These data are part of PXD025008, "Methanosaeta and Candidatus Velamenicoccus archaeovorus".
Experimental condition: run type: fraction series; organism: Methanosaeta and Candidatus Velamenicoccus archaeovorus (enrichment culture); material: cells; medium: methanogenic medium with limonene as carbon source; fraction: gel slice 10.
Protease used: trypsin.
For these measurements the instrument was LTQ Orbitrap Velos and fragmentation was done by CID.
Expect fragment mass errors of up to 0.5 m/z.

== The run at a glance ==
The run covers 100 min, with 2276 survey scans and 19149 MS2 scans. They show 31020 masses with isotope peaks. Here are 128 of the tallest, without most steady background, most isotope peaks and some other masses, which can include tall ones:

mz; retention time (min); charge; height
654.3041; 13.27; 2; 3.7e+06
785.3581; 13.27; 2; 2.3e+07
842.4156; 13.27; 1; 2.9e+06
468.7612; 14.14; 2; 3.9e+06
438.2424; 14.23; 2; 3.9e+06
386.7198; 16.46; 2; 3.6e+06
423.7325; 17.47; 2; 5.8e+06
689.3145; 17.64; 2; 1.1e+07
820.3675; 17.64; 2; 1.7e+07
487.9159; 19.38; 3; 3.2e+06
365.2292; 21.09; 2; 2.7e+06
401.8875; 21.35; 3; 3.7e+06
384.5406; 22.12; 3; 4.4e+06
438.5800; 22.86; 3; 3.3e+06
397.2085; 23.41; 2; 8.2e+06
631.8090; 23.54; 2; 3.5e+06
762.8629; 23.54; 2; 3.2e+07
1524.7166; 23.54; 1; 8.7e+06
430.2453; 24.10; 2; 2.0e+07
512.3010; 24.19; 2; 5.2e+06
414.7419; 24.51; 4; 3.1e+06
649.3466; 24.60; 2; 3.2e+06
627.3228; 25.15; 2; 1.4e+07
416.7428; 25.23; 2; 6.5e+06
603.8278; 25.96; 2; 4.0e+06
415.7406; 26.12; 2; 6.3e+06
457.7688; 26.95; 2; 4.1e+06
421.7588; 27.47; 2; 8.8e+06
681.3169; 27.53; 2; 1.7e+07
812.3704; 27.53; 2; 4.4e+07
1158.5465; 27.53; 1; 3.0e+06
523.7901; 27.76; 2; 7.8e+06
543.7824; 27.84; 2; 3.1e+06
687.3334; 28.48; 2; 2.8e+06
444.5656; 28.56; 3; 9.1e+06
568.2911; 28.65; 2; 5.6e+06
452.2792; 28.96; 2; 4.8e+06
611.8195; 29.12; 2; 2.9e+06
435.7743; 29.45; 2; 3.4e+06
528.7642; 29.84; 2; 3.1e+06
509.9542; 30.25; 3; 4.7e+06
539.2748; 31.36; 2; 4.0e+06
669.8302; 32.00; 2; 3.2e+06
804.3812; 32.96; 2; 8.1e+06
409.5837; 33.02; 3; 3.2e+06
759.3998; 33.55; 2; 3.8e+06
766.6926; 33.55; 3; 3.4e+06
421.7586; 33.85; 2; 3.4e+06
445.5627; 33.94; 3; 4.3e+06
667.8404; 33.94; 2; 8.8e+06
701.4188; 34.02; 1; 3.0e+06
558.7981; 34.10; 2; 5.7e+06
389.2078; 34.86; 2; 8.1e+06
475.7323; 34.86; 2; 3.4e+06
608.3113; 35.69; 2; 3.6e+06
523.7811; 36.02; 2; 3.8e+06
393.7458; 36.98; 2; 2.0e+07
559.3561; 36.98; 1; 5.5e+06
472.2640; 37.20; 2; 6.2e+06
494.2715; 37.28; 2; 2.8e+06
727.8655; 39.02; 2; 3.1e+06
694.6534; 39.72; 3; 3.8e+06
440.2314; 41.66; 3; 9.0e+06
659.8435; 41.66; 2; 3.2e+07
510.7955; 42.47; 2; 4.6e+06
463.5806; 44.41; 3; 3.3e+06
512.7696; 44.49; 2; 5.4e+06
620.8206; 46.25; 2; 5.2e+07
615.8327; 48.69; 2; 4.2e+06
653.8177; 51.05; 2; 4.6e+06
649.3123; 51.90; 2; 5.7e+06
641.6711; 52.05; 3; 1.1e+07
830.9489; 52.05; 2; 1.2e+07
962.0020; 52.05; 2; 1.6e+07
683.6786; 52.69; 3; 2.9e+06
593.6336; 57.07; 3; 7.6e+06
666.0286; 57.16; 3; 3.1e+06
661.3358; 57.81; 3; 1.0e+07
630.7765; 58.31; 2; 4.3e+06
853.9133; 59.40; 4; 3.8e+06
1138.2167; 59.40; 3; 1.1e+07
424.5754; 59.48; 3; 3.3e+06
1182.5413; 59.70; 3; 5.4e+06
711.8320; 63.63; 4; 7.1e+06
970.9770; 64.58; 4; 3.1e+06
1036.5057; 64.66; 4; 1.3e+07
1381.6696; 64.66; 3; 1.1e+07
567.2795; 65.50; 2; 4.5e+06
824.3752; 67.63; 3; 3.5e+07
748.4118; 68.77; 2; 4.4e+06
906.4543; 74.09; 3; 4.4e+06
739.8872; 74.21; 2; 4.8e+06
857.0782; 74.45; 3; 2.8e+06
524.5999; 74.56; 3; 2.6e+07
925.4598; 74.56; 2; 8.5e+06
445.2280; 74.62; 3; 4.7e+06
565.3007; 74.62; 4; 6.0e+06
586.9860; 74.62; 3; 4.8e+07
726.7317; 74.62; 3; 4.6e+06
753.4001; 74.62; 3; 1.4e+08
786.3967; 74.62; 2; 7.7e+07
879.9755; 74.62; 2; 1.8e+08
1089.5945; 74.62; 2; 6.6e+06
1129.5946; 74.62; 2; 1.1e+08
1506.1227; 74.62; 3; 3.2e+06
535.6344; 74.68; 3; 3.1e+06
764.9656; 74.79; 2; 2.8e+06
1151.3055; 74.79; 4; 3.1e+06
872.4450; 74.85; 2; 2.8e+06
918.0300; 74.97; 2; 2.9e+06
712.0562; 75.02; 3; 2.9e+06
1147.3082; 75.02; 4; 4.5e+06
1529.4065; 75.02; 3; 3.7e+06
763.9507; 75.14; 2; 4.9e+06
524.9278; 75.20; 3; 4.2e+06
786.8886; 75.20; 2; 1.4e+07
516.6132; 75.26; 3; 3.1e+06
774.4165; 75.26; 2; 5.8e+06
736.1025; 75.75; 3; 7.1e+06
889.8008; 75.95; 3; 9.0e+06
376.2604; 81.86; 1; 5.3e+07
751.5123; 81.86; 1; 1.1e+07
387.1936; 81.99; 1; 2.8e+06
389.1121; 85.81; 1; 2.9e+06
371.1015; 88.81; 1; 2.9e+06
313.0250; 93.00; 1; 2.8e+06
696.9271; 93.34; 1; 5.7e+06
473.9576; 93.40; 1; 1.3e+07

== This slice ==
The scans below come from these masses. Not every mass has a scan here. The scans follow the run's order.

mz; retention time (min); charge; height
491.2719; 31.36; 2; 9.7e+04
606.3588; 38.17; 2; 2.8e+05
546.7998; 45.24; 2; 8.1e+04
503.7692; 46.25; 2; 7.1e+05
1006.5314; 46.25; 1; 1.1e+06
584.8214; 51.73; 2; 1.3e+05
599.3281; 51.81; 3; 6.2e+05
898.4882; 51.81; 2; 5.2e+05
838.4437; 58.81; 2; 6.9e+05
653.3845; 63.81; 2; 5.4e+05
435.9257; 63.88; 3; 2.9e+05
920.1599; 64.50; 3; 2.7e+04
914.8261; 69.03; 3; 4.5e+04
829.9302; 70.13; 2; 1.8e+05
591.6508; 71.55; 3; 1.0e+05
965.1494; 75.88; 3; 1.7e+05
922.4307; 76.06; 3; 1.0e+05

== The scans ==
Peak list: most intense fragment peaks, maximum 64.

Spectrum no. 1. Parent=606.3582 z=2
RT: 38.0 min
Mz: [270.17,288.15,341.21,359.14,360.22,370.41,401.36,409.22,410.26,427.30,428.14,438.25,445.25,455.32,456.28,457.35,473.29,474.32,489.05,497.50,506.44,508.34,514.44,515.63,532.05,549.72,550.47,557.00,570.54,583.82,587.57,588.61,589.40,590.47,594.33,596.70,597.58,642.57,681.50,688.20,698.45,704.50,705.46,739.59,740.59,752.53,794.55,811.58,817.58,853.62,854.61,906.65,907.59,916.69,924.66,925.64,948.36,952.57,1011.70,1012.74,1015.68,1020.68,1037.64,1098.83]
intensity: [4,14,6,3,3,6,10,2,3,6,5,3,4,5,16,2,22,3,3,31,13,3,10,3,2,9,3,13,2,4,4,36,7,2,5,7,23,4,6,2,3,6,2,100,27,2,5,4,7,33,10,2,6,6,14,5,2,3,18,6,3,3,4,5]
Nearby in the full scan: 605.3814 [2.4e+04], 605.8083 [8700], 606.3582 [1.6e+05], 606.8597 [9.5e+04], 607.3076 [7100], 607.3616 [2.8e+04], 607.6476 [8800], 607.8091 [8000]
Ranking: {"ISSANPQLILR": 0.99}
Fragment ions: 401.36 y3 | 514.44 y4 | 642.57 y5 | 739.59 y6 | 853.62 y7 | 427.30 y7++ | 924.66 y8 | 1011.70 y9 | 506.44 y9++ | 549.72 y10++ | 473.29 b5 | 698.45 b7 | 811.58 b8 | 1037.64 b10 | 341.21 b4-H2O | 455.32 b5-H2O | 456.28 b5-NH3 | 794.55 b8-NH3 | 1020.68 b10-NH3 | 288.15 b3 or y2 | 497.50 y9-H2O++ or y4-NH3 | 597.58 prec-H2O++ | 457.35 b5-NH3 isotope | 474.32 b5 isotope | 515.63 y4 isotope | 740.59 y6 isotope | 854.61 y7 isotope | 925.64 y8 isotope | 1012.74 y9 isotope

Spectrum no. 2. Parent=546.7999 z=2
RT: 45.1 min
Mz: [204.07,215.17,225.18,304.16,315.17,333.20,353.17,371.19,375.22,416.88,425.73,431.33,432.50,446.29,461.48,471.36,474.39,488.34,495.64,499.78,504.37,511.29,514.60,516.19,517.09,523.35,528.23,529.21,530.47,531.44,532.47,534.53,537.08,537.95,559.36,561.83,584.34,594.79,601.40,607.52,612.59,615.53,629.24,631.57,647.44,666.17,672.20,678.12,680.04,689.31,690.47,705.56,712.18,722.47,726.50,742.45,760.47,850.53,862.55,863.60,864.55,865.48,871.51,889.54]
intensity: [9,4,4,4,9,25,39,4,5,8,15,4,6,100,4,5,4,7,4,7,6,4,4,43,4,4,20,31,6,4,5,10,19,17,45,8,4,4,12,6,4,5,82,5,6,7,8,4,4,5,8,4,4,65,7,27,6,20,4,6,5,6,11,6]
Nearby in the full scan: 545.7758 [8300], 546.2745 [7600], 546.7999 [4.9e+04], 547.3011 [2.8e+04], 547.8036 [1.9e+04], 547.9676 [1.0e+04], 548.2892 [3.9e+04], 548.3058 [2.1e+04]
Ranking: {"ELQYILEGK": 0.99}
Fragment ions: 204.07 y2 | 333.20 y3 | 446.29 y4 | 559.36 y5 | 722.47 y6 | 850.53 y7 | 425.73 y7++ | 371.19 b3 | 647.44 b5 | 760.47 b6 | 889.54 b7 | 315.17 y3-H2O | 416.88 y7-H2O++ | 225.18 b2-H2O | 353.17 b3-H2O | 516.19 b4-H2O | 742.45 b6-H2O | 871.51 b7-H2O | 215.17 a2 | 517.09 b4-H2O isotope

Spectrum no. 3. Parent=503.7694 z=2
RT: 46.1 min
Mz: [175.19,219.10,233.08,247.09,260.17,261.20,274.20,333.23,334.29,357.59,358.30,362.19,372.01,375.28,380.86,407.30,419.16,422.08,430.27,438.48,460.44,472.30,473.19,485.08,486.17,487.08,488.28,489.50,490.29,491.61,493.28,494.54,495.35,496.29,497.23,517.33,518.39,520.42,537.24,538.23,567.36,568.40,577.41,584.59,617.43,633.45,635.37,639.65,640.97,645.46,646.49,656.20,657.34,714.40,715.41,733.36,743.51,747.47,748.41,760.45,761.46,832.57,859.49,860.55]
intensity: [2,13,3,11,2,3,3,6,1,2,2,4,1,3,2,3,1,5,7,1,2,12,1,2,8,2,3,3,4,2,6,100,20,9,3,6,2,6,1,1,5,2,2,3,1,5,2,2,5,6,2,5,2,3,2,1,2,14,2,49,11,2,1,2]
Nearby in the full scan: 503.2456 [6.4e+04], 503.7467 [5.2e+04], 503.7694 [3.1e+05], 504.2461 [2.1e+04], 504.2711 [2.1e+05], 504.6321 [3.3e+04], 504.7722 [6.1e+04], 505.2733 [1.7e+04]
Ranking: {"FVDQSGVVR": 0.99}
Fragment ions: 274.20 y2 | 517.33 y5 | 645.46 y6 | 760.45 y7 | 247.09 b2 | 362.19 b3 | 490.29 b4 | 577.41 b5 | 472.30 b4-H2O | 219.10 a2 | 494.54 prec-H2O++ | 518.39 y5 isotope | 646.49 y6 isotope | 761.46 y7 isotope

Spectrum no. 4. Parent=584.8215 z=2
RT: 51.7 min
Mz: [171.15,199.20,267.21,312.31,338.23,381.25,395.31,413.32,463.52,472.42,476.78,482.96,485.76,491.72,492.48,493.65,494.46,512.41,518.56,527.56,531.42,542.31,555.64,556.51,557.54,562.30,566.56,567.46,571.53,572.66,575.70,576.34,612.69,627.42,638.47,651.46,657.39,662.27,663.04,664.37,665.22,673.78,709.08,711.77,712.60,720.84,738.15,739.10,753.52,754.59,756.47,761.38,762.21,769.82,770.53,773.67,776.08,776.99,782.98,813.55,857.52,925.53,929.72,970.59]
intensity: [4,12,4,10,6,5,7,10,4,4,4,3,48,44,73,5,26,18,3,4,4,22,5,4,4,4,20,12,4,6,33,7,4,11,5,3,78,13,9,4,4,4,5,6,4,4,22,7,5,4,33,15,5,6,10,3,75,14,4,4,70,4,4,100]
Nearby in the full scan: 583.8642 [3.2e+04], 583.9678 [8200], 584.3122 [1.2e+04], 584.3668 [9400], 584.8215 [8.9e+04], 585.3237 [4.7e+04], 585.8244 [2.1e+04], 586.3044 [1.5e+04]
Ranking: {"VVITVDGFYR": 0.99}
Fragment ions: 338.23 y2 | 542.31 y4 | 657.39 y5 | 756.47 y6 | 857.52 y7 | 970.59 y8 | 485.76 y8++ | 199.20 b2 | 312.31 b3 | 413.32 b4 | 512.41 b5 | 627.42 b6 | 395.31 b4-H2O | 494.46 b5-H2O | 813.55 b8-H2O | 171.15 a2 | 575.70 prec-H2O++

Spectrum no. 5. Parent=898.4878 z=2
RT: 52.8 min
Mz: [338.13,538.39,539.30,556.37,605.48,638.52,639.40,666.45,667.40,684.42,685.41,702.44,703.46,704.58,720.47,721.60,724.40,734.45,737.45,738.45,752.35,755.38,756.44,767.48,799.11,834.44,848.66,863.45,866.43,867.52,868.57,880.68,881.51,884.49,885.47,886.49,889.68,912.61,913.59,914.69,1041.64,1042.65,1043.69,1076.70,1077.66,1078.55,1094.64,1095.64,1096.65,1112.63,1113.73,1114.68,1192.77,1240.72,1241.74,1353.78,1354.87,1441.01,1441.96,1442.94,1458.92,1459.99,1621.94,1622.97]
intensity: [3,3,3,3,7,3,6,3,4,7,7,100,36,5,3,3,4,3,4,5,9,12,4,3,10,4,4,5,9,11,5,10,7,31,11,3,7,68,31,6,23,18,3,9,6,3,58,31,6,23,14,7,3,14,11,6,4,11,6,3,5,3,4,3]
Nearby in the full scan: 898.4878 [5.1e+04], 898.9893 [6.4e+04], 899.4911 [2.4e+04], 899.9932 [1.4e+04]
Ranking: {"AQGVSLQAEPLPPGLYR": 0.99}
Fragment ions: 605.48 y5 | 702.44 y6 | 912.61 y8 | 1041.64 y9 | 1112.63 y10 | 1240.72 y11 | 1353.78 y12 | 799.11 y15++ | 556.37 b6 | 755.38 b8 | 884.49 b9 | 1094.64 b11 | 1458.92 b15 | 1621.94 b16 | 538.39 b6-H2O | 666.45 b7-H2O | 667.40 b7-NH3 | 737.45 b8-H2O | 738.45 b8-NH3 | 866.43 b9-H2O | 867.52 b9-NH3 | 1076.70 b11-H2O | 1441.01 y13 or b15-H2O | 889.68 prec-H2O++ | 703.46 y6 isotope | 756.44 b8 isotope | 868.57 b9-NH3 isotope | 885.47 b9 isotope | 913.59 y8 isotope | 1042.65 y9 isotope | 1095.64 b11 isotope | 1113.73 y10 isotope | 1241.74 y11 isotope | 1354.87 y12 isotope | 1459.99 b15 isotope | 1622.97 b16 isotope

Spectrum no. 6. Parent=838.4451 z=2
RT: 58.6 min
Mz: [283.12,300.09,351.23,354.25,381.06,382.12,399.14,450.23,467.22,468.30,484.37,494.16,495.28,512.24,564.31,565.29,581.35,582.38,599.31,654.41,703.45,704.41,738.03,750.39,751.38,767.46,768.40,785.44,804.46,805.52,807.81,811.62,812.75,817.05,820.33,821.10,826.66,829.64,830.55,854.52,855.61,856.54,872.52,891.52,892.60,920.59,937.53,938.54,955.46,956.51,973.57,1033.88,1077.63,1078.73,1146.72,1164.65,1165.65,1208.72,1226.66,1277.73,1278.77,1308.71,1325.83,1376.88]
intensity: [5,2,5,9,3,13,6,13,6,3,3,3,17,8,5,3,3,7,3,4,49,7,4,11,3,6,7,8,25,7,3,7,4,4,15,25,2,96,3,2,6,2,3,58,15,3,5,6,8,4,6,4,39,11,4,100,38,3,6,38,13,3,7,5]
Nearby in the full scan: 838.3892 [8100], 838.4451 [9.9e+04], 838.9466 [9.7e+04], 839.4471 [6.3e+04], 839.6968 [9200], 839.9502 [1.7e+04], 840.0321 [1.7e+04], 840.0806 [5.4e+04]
Ranking: {"QGNVISWSTPGVVGFK": 0.99}
Fragment ions: 351.23 y3 | 450.23 y4 | 703.45 y7 | 804.46 y8 | 891.52 y9 | 1077.63 y10 | 1164.65 y11 | 1277.73 y12 | 1376.88 y13 | 300.09 b3 | 399.14 b4 | 512.24 b5 | 599.31 b6 | 785.44 b7 | 872.52 b8 | 973.57 b9 | 1226.66 b12 | 1325.83 b13 | 1146.72 y11-H2O | 283.12 b3-NH3 | 382.12 b4-NH3 | 495.28 b5-NH3 | 581.35 b6-H2O | 582.38 b6-NH3 | 767.46 b7-H2O | 768.40 b7-NH3 | 854.52 b8-H2O | 955.46 b9-H2O | 1208.72 b12-H2O | 1308.71 b13-NH3 | 484.37 a5 | 829.64 prec-H2O++ | 704.41 y7 isotope | 805.52 y8 isotope | 892.60 y9 isotope | 1078.73 y10 isotope | 1165.65 y11 isotope | 1278.77 y12 isotope

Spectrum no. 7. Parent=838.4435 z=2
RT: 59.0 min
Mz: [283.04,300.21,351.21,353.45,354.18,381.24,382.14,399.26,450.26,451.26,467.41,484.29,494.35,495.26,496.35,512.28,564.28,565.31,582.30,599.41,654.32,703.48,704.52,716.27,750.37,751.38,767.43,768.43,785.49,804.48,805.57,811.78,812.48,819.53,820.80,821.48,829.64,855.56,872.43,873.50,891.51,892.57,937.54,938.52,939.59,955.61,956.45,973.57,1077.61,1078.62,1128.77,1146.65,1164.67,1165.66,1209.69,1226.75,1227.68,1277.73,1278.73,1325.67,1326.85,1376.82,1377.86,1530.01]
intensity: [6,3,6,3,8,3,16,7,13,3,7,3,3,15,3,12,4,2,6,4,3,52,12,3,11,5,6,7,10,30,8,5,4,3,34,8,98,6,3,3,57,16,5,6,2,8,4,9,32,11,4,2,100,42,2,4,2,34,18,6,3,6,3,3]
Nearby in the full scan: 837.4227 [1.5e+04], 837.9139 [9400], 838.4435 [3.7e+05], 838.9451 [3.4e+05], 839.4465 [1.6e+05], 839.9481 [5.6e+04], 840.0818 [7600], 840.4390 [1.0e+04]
The same precursor as scan 6 and at about the same time. The peaks in common include that scan's y4, y7, y8, y9, y10, y11, y12 and y13.
Ranking: {"QGNVISWSTPGVVGFK": 0.99}
Fragment ions: 351.21 y3 | 450.26 y4 | 703.48 y7 | 804.48 y8 | 891.51 y9 | 1077.61 y10 | 1164.67 y11 | 1277.73 y12 | 1376.82 y13 | 300.21 b3 | 399.26 b4 | 512.28 b5 | 599.41 b6 | 785.49 b7 | 872.43 b8 | 973.57 b9 | 1226.75 b12 | 1325.67 b13 | 1146.65 y11-H2O | 283.04 b3-NH3 | 381.24 b4-H2O | 382.14 b4-NH3 | 494.35 b5-H2O | 495.26 b5-NH3 | 582.30 b6-NH3 | 767.43 b7-H2O | 768.43 b7-NH3 | 855.56 b8-NH3 | 955.61 b9-H2O | 1209.69 b12-NH3 | 484.29 a5 | 829.64 prec-H2O++ | 451.26 y4 isotope | 496.35 b5-NH3 isotope | 704.52 y7 isotope | 805.57 y8 isotope | 892.57 y9 isotope | 1078.62 y10 isotope | 1165.66 y11 isotope | 1227.68 b12 isotope | 1278.73 y12 isotope | 1326.85 b13 isotope | 1377.86 y13 isotope

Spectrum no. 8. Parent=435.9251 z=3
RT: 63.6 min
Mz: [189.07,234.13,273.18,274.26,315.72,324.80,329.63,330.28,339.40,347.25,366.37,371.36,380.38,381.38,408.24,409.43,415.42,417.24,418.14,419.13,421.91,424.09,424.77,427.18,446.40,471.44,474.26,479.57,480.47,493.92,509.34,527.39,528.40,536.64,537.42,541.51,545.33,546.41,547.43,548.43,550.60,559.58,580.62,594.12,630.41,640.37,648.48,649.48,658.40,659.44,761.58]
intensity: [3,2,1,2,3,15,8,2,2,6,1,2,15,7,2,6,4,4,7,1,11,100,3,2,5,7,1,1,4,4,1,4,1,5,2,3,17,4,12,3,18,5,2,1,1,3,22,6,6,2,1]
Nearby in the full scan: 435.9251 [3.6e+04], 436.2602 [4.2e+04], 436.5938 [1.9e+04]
Ranking: {"TSLTAAITTVLSK": 0.99}
Fragment ions: 234.13 y2 | 347.25 y3 | 446.40 y4 | 547.43 y5 | 648.48 y6 | 324.80 y6++ | 559.58 y11++ | 189.07 b2 | 545.33 b6 | 658.40 b7 | 380.38 b8++ | 480.47 b10++ | 550.60 y11-H2O++ | 640.37 b7-H2O | 421.91 b9-H2O++ | 546.41 b6 isotope | 548.43 y5 isotope | 649.48 y6 isotope | 659.44 b7 isotope

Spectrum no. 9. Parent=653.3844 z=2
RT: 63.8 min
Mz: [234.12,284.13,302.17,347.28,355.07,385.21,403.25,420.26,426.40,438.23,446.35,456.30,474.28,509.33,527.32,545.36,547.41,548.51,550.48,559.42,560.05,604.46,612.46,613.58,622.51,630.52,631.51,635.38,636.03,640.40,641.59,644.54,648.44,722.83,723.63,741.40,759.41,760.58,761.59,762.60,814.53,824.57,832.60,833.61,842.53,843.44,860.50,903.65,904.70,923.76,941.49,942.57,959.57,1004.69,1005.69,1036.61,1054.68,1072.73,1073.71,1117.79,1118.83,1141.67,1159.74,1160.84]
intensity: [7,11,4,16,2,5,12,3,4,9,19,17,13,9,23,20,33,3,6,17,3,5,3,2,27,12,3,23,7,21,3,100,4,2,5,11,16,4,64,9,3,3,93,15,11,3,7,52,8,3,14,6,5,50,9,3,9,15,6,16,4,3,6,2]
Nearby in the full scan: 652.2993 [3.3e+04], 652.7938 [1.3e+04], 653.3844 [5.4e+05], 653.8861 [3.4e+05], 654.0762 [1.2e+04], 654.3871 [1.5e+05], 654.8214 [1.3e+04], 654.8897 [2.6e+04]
The same neutral mass as scan 8, at another charge and at about the same time. The peaks in common include scan 8's b6, y2, y3, y4, y5, y6 and y11++.
Ranking: {"TSLTAAITTVLSK": 0.99}
Fragment ions: 234.12 y2 | 347.28 y3 | 446.35 y4 | 547.41 y5 | 648.44 y6 | 761.59 y7 | 832.60 y8 | 903.65 y9 | 1004.69 y10 | 1117.79 y11 | 559.42 y11++ | 302.17 b3 | 403.25 b4 | 474.28 b5 | 545.36 b6 | 759.41 b8 | 860.50 b9 | 959.57 b10 | 1072.73 b11 | 1159.74 b12 | 814.53 y8-H2O | 284.13 b3-H2O | 385.21 b4-H2O | 456.30 b5-H2O | 527.32 b6-H2O | 640.40 b7-H2O | 741.40 b8-H2O | 842.53 b9-H2O | 1054.68 b11-H2O | 1141.67 b12-H2O | 630.52 y6-H2O or a7 | 644.54 prec-H2O++ | 548.51 y5 isotope | 641.59 b7-H2O isotope | 760.58 b8 isotope | 762.60 y7 isotope | 833.61 y8 isotope | 843.44 b9-H2O isotope | 904.70 y9 isotope | 1005.69 y10 isotope | 1073.71 b11 isotope | 1118.83 y11 isotope | 1160.84 b12 isotope

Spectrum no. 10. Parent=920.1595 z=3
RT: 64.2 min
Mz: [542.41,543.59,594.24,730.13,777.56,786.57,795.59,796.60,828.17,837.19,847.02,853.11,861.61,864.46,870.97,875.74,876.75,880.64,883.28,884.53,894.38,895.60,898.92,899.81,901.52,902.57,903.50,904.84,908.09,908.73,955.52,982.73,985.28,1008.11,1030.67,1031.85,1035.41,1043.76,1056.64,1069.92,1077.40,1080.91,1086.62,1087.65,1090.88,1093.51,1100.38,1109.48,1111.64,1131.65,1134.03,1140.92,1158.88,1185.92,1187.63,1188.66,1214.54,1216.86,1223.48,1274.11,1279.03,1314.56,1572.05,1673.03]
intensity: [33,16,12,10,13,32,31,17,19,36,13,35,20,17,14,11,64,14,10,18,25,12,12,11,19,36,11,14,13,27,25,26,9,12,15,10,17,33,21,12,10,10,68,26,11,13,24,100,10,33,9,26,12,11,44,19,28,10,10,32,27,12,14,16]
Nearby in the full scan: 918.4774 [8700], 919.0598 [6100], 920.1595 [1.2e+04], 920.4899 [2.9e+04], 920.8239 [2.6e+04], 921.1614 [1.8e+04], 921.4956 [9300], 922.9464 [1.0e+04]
Ranking: {"IVTEVPGVVSVTYNITPKPPSTM(+15.99)EAI": 0.99}
Fragment ions: 861.61 y8 | 1086.62 y10 | 1187.63 y11 | 982.73 y18++ | 1109.48 y21++ | 1158.88 y22++ | 1223.48 y23++ | 1274.11 y24++ | 542.41 b5 | 795.59 b8 | 730.13 b14++ | 1572.05 b15 | 786.57 b15++ | 1673.03 b16 | 837.19 b16++ | 1140.92 b22++ | 1279.03 b24++ | 880.64 y16-H2O++ | 828.17 b16-H2O++ | 876.75 b17-H2O++ | 1131.65 b22-H2O++ | 777.56 b8-H2O or b15-H2O++ | 1314.56 b25++ or y25-H2O++ | 543.59 b5 isotope | 796.60 b8 isotope | 1087.65 y10 isotope | 1188.66 y11 isotope

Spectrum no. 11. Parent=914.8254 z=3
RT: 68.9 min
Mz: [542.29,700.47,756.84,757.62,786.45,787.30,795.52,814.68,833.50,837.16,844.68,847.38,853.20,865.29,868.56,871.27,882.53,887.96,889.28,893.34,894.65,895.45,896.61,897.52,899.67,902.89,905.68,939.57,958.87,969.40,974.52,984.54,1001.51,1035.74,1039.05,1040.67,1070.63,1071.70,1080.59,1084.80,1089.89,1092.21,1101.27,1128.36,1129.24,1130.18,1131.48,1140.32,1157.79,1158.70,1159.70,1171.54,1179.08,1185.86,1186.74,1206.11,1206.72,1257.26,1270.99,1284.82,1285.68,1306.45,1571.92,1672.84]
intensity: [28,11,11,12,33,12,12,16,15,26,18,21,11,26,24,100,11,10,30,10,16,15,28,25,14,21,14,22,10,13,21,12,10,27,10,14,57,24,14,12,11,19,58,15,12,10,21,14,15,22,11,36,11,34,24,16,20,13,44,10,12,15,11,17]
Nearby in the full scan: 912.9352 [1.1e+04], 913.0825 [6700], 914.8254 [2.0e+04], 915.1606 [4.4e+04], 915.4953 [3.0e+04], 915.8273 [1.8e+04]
Against scan 10, this peptide measures about 16.00 Da lighter. Shared peaks include that scan's b5, b8, b15, b15++, b16 and b16++. Moved by the same mass, divided by the ion's charge: that scan's b24++ to 1270.99, y10 to 1070.63, y11 to 1171.54, y18++ to 974.52, y21++ to 1101.27.
Ranking: {"IVTEVPGVVSVTYNITPKPPSTMEAI": 0.90}
Fragment ions: 1070.63 y10 | 1171.54 y11 | 1284.82 y12 | 974.52 y18++ | 1101.27 y21++ | 542.29 b5 | 795.52 b8 | 894.65 b9 | 1080.59 b11 | 1571.92 b15 | 786.45 b15++ | 1672.84 b16 | 837.16 b16++ | 1270.99 b24++ | 1206.11 b23++ or y23-H2O++ | 1306.45 b25++ or y25-H2O++ | 1071.70 y10 isotope

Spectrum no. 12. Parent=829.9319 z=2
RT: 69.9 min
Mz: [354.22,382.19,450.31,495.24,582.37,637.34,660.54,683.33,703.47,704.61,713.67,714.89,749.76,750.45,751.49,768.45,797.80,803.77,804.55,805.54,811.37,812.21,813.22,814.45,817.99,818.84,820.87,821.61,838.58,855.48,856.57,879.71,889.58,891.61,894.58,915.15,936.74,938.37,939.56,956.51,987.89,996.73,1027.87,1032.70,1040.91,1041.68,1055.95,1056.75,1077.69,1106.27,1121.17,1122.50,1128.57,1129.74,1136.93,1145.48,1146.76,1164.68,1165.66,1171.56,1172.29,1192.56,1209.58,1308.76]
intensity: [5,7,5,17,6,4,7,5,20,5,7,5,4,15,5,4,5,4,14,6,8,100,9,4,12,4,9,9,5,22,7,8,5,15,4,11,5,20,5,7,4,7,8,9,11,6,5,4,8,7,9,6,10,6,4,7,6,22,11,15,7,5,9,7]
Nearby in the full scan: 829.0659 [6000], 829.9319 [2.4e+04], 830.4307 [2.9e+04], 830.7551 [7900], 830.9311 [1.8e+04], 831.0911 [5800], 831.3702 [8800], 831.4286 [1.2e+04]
Compared with scan 7, this peptide measures about 17.02 Da lighter. Recurring here: scan 7's y4, y7, y8, y9, y10 and y11. Shifted by that mass: that scan's b4 to 382.19, b5 to 495.24, b6 to 582.37, b7 to 768.45, b8 to 855.48.
Ranking: {"(-17.03)-QGNVISWSTPGVVGFK": 0.99}
Fragment ions: 450.31 y4 | 703.47 y7 | 804.55 y8 | 891.61 y9 | 1077.69 y10 | 1164.68 y11 | 382.19 b4 | 495.24 b5 | 582.37 b6 | 768.45 b7 | 855.48 b8 | 956.51 b9 | 1209.58 b12 | 1308.76 b13 | 750.45 b7-H2O | 1192.56 b12-NH3 | 354.22 a4 | 820.87 prec-H2O++ | 704.61 y7 isotope | 805.54 y8 isotope | 856.57 b8 isotope | 1165.66 y11 isotope

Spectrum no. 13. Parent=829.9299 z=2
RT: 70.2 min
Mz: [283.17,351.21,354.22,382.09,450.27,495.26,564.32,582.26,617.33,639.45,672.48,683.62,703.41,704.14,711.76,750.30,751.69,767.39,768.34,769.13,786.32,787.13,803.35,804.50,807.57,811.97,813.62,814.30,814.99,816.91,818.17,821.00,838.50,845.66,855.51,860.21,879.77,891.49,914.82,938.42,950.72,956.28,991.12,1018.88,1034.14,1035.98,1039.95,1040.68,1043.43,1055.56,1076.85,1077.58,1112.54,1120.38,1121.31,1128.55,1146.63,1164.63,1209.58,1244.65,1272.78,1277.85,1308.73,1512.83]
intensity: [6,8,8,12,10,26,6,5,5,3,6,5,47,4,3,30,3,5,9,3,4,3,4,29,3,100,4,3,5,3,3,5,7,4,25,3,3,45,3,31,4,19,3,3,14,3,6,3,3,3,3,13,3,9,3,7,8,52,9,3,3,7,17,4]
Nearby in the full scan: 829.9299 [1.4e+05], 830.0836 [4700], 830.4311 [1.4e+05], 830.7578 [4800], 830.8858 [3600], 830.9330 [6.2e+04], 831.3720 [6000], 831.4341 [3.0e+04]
Same precursor as scan 12 and at about the same time. The peaks in common include scan 12's b12, b13, y4, y7, y8, y9, y10 and y11.
Ranking: {"(-17.03)-QGNVISWSTPGVVGFK": 0.99}
Fragment ions: 351.21 y3 | 450.27 y4 | 703.41 y7 | 804.50 y8 | 891.49 y9 | 1077.58 y10 | 1164.63 y11 | 639.45 y12++ | 283.17 b3 | 382.09 b4 | 495.26 b5 | 582.26 b6 | 768.34 b7 | 855.51 b8 | 956.28 b9 | 1209.58 b12 | 1308.73 b13 | 1512.83 b15 | 1146.63 y11-H2O | 564.32 b6-H2O | 750.30 b7-H2O | 838.50 b8-NH3 | 938.42 b9-H2O | 354.22 a4 | 821.00 prec-H2O++

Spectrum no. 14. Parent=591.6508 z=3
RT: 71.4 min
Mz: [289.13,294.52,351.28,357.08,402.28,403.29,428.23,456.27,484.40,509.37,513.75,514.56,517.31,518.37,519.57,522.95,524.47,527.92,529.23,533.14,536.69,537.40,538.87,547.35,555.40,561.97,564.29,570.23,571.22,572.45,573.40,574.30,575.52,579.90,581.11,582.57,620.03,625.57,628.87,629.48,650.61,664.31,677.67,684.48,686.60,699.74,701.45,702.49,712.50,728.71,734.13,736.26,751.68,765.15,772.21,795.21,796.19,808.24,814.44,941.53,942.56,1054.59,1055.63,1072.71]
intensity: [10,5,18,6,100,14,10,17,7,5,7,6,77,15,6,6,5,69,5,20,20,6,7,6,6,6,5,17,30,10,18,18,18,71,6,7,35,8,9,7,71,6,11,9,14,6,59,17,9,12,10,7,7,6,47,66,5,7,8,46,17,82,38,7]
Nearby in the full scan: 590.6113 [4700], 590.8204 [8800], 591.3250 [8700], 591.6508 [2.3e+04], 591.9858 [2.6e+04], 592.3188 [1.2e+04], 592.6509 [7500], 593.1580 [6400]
Ranking: {"ETSGVDLKELIADLNR": 0.99}
Fragment ions: 289.13 y2 | 402.28 y3 | 517.31 y4 | 701.45 y6 | 351.28 y6++ | 814.44 y7 | 650.61 y11++ | 728.71 y13++ | 772.21 y14++ | 1072.71 b10 | 628.87 b12++ | 686.60 b13++ | 357.08 b4-H2O | 456.27 b5-H2O | 620.03 b12-H2O++ | 677.67 b13-H2O++ | 734.13 b14-H2O++ | 536.69 y9++ or b10++ | 571.22 b6-H2O or y5-NH3 | 684.48 y6-NH3 or b7-H2O | 403.29 y3 isotope | 518.37 y4 isotope

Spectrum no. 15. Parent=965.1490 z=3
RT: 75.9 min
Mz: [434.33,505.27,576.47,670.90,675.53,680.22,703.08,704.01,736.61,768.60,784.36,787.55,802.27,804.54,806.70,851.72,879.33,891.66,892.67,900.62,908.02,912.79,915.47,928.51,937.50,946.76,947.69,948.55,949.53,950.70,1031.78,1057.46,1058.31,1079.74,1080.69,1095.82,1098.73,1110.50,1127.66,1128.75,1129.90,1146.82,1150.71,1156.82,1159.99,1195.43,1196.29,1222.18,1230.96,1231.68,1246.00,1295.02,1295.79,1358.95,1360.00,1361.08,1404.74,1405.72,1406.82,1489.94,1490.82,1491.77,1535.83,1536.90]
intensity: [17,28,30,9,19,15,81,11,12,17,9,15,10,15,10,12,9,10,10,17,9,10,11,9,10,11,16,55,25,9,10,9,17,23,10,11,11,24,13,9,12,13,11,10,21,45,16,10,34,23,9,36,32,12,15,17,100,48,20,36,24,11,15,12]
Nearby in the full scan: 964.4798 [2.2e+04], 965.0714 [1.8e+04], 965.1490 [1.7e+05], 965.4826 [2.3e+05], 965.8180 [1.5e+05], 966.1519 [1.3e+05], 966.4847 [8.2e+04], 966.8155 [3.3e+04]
Ranking: {"SFKPDLVLMDVLMPDLMGSEVAAQMR": 0.99}
Fragment ions: 434.33 y3 | 505.27 y4 | 576.47 y5 | 675.53 y6 | 804.54 y7 | 891.66 y8 | 948.55 y9 | 1079.74 y10 | 1404.74 y13 | 703.08 y13++ | 1535.83 y14 | 768.60 y14++ | 787.55 b7 | 900.62 b8 | 1031.78 b9 | 1146.82 b10 | 1358.95 b12 | 680.22 b12++ | 1489.94 b13 | 851.72 b15++ | 908.02 b16++ | 1110.50 b20++ | 1195.43 b22++ | 1230.96 b23++ | 1295.02 b24++ | 736.61 b13-H2O++ | 1150.71 b21-H2O++ | 1159.99 b21++ or y21++ | 949.53 y9 isotope | 1080.69 y10 isotope | 1405.72 y13 isotope | 1490.82 b13 isotope | 1536.90 y14 isotope

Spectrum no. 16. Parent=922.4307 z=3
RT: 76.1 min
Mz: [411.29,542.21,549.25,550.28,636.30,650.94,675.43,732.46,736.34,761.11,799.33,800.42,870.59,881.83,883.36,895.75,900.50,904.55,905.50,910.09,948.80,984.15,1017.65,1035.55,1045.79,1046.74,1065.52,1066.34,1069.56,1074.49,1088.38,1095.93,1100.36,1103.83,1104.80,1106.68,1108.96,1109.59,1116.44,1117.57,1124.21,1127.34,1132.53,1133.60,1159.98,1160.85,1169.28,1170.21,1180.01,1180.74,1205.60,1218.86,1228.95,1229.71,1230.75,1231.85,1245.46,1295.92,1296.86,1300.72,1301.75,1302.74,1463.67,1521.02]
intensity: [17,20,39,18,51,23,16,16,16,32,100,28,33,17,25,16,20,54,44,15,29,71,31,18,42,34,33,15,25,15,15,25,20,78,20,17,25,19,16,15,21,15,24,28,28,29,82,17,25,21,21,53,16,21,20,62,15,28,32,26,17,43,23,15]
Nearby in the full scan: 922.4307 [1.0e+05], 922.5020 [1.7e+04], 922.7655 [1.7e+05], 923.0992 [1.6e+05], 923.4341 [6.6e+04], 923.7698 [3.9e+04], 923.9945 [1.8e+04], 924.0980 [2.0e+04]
Ranking: {"ESIVMDPTTAALAYGLDFAYSNMER": 0.99}
Fragment ions: 549.25 y4 | 636.30 y5 | 799.33 y6 | 870.59 y7 | 1017.65 y8 | 1132.53 y9 | 1245.46 y10 | 1302.74 y11 | 1103.83 y20++ | 1169.28 y21++ | 1218.86 y22++ | 675.43 b6 | 1116.44 b11 | 1229.71 b12 | 1300.72 b13 | 650.94 b13++ | 1463.67 b14 | 732.46 b14++ | 1521.02 b15 | 761.11 b15++ | 948.80 b18++ | 984.15 b19++ | 1065.52 b20++ | 1231.85 b23++ | 411.29 b4-H2O | 1100.36 b21-H2O++ | 1045.79 b10 or y19++ | 550.28 y4 isotope | 800.42 y6 isotope | 1230.75 b12 isotope | 1301.75 b13 isotope

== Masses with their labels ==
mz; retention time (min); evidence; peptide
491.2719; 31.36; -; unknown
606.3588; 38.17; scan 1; ISSANPQLILR
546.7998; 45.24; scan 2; ELQYILEGK
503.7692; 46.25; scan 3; FVDQSGVVR
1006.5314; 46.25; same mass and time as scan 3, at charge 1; FVDQSGVVR
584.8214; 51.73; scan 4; VVITVDGFYR
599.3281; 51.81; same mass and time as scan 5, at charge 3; AQGVSLQAEPLPPGLYR
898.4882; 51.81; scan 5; AQGVSLQAEPLPPGLYR
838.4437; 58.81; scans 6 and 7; QGNVISWSTPGVVGFK
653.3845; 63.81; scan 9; TSLTAAITTVLSK
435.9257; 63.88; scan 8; TSLTAAITTVLSK
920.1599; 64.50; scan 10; IVTEVPGVVSVTYNITPKPPSTM(+15.99)EAI
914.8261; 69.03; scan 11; IVTEVPGVVSVTYNITPKPPSTMEAI
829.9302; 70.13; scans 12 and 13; (-17.03)-QGNVISWSTPGVVGFK
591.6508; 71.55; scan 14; ETSGVDLKELIADLNR
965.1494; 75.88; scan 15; SFKPDLVLMDVLMPDLMGSEVAAQMR
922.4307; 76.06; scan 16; ESIVMDPTTAALAYGLDFAYSNMER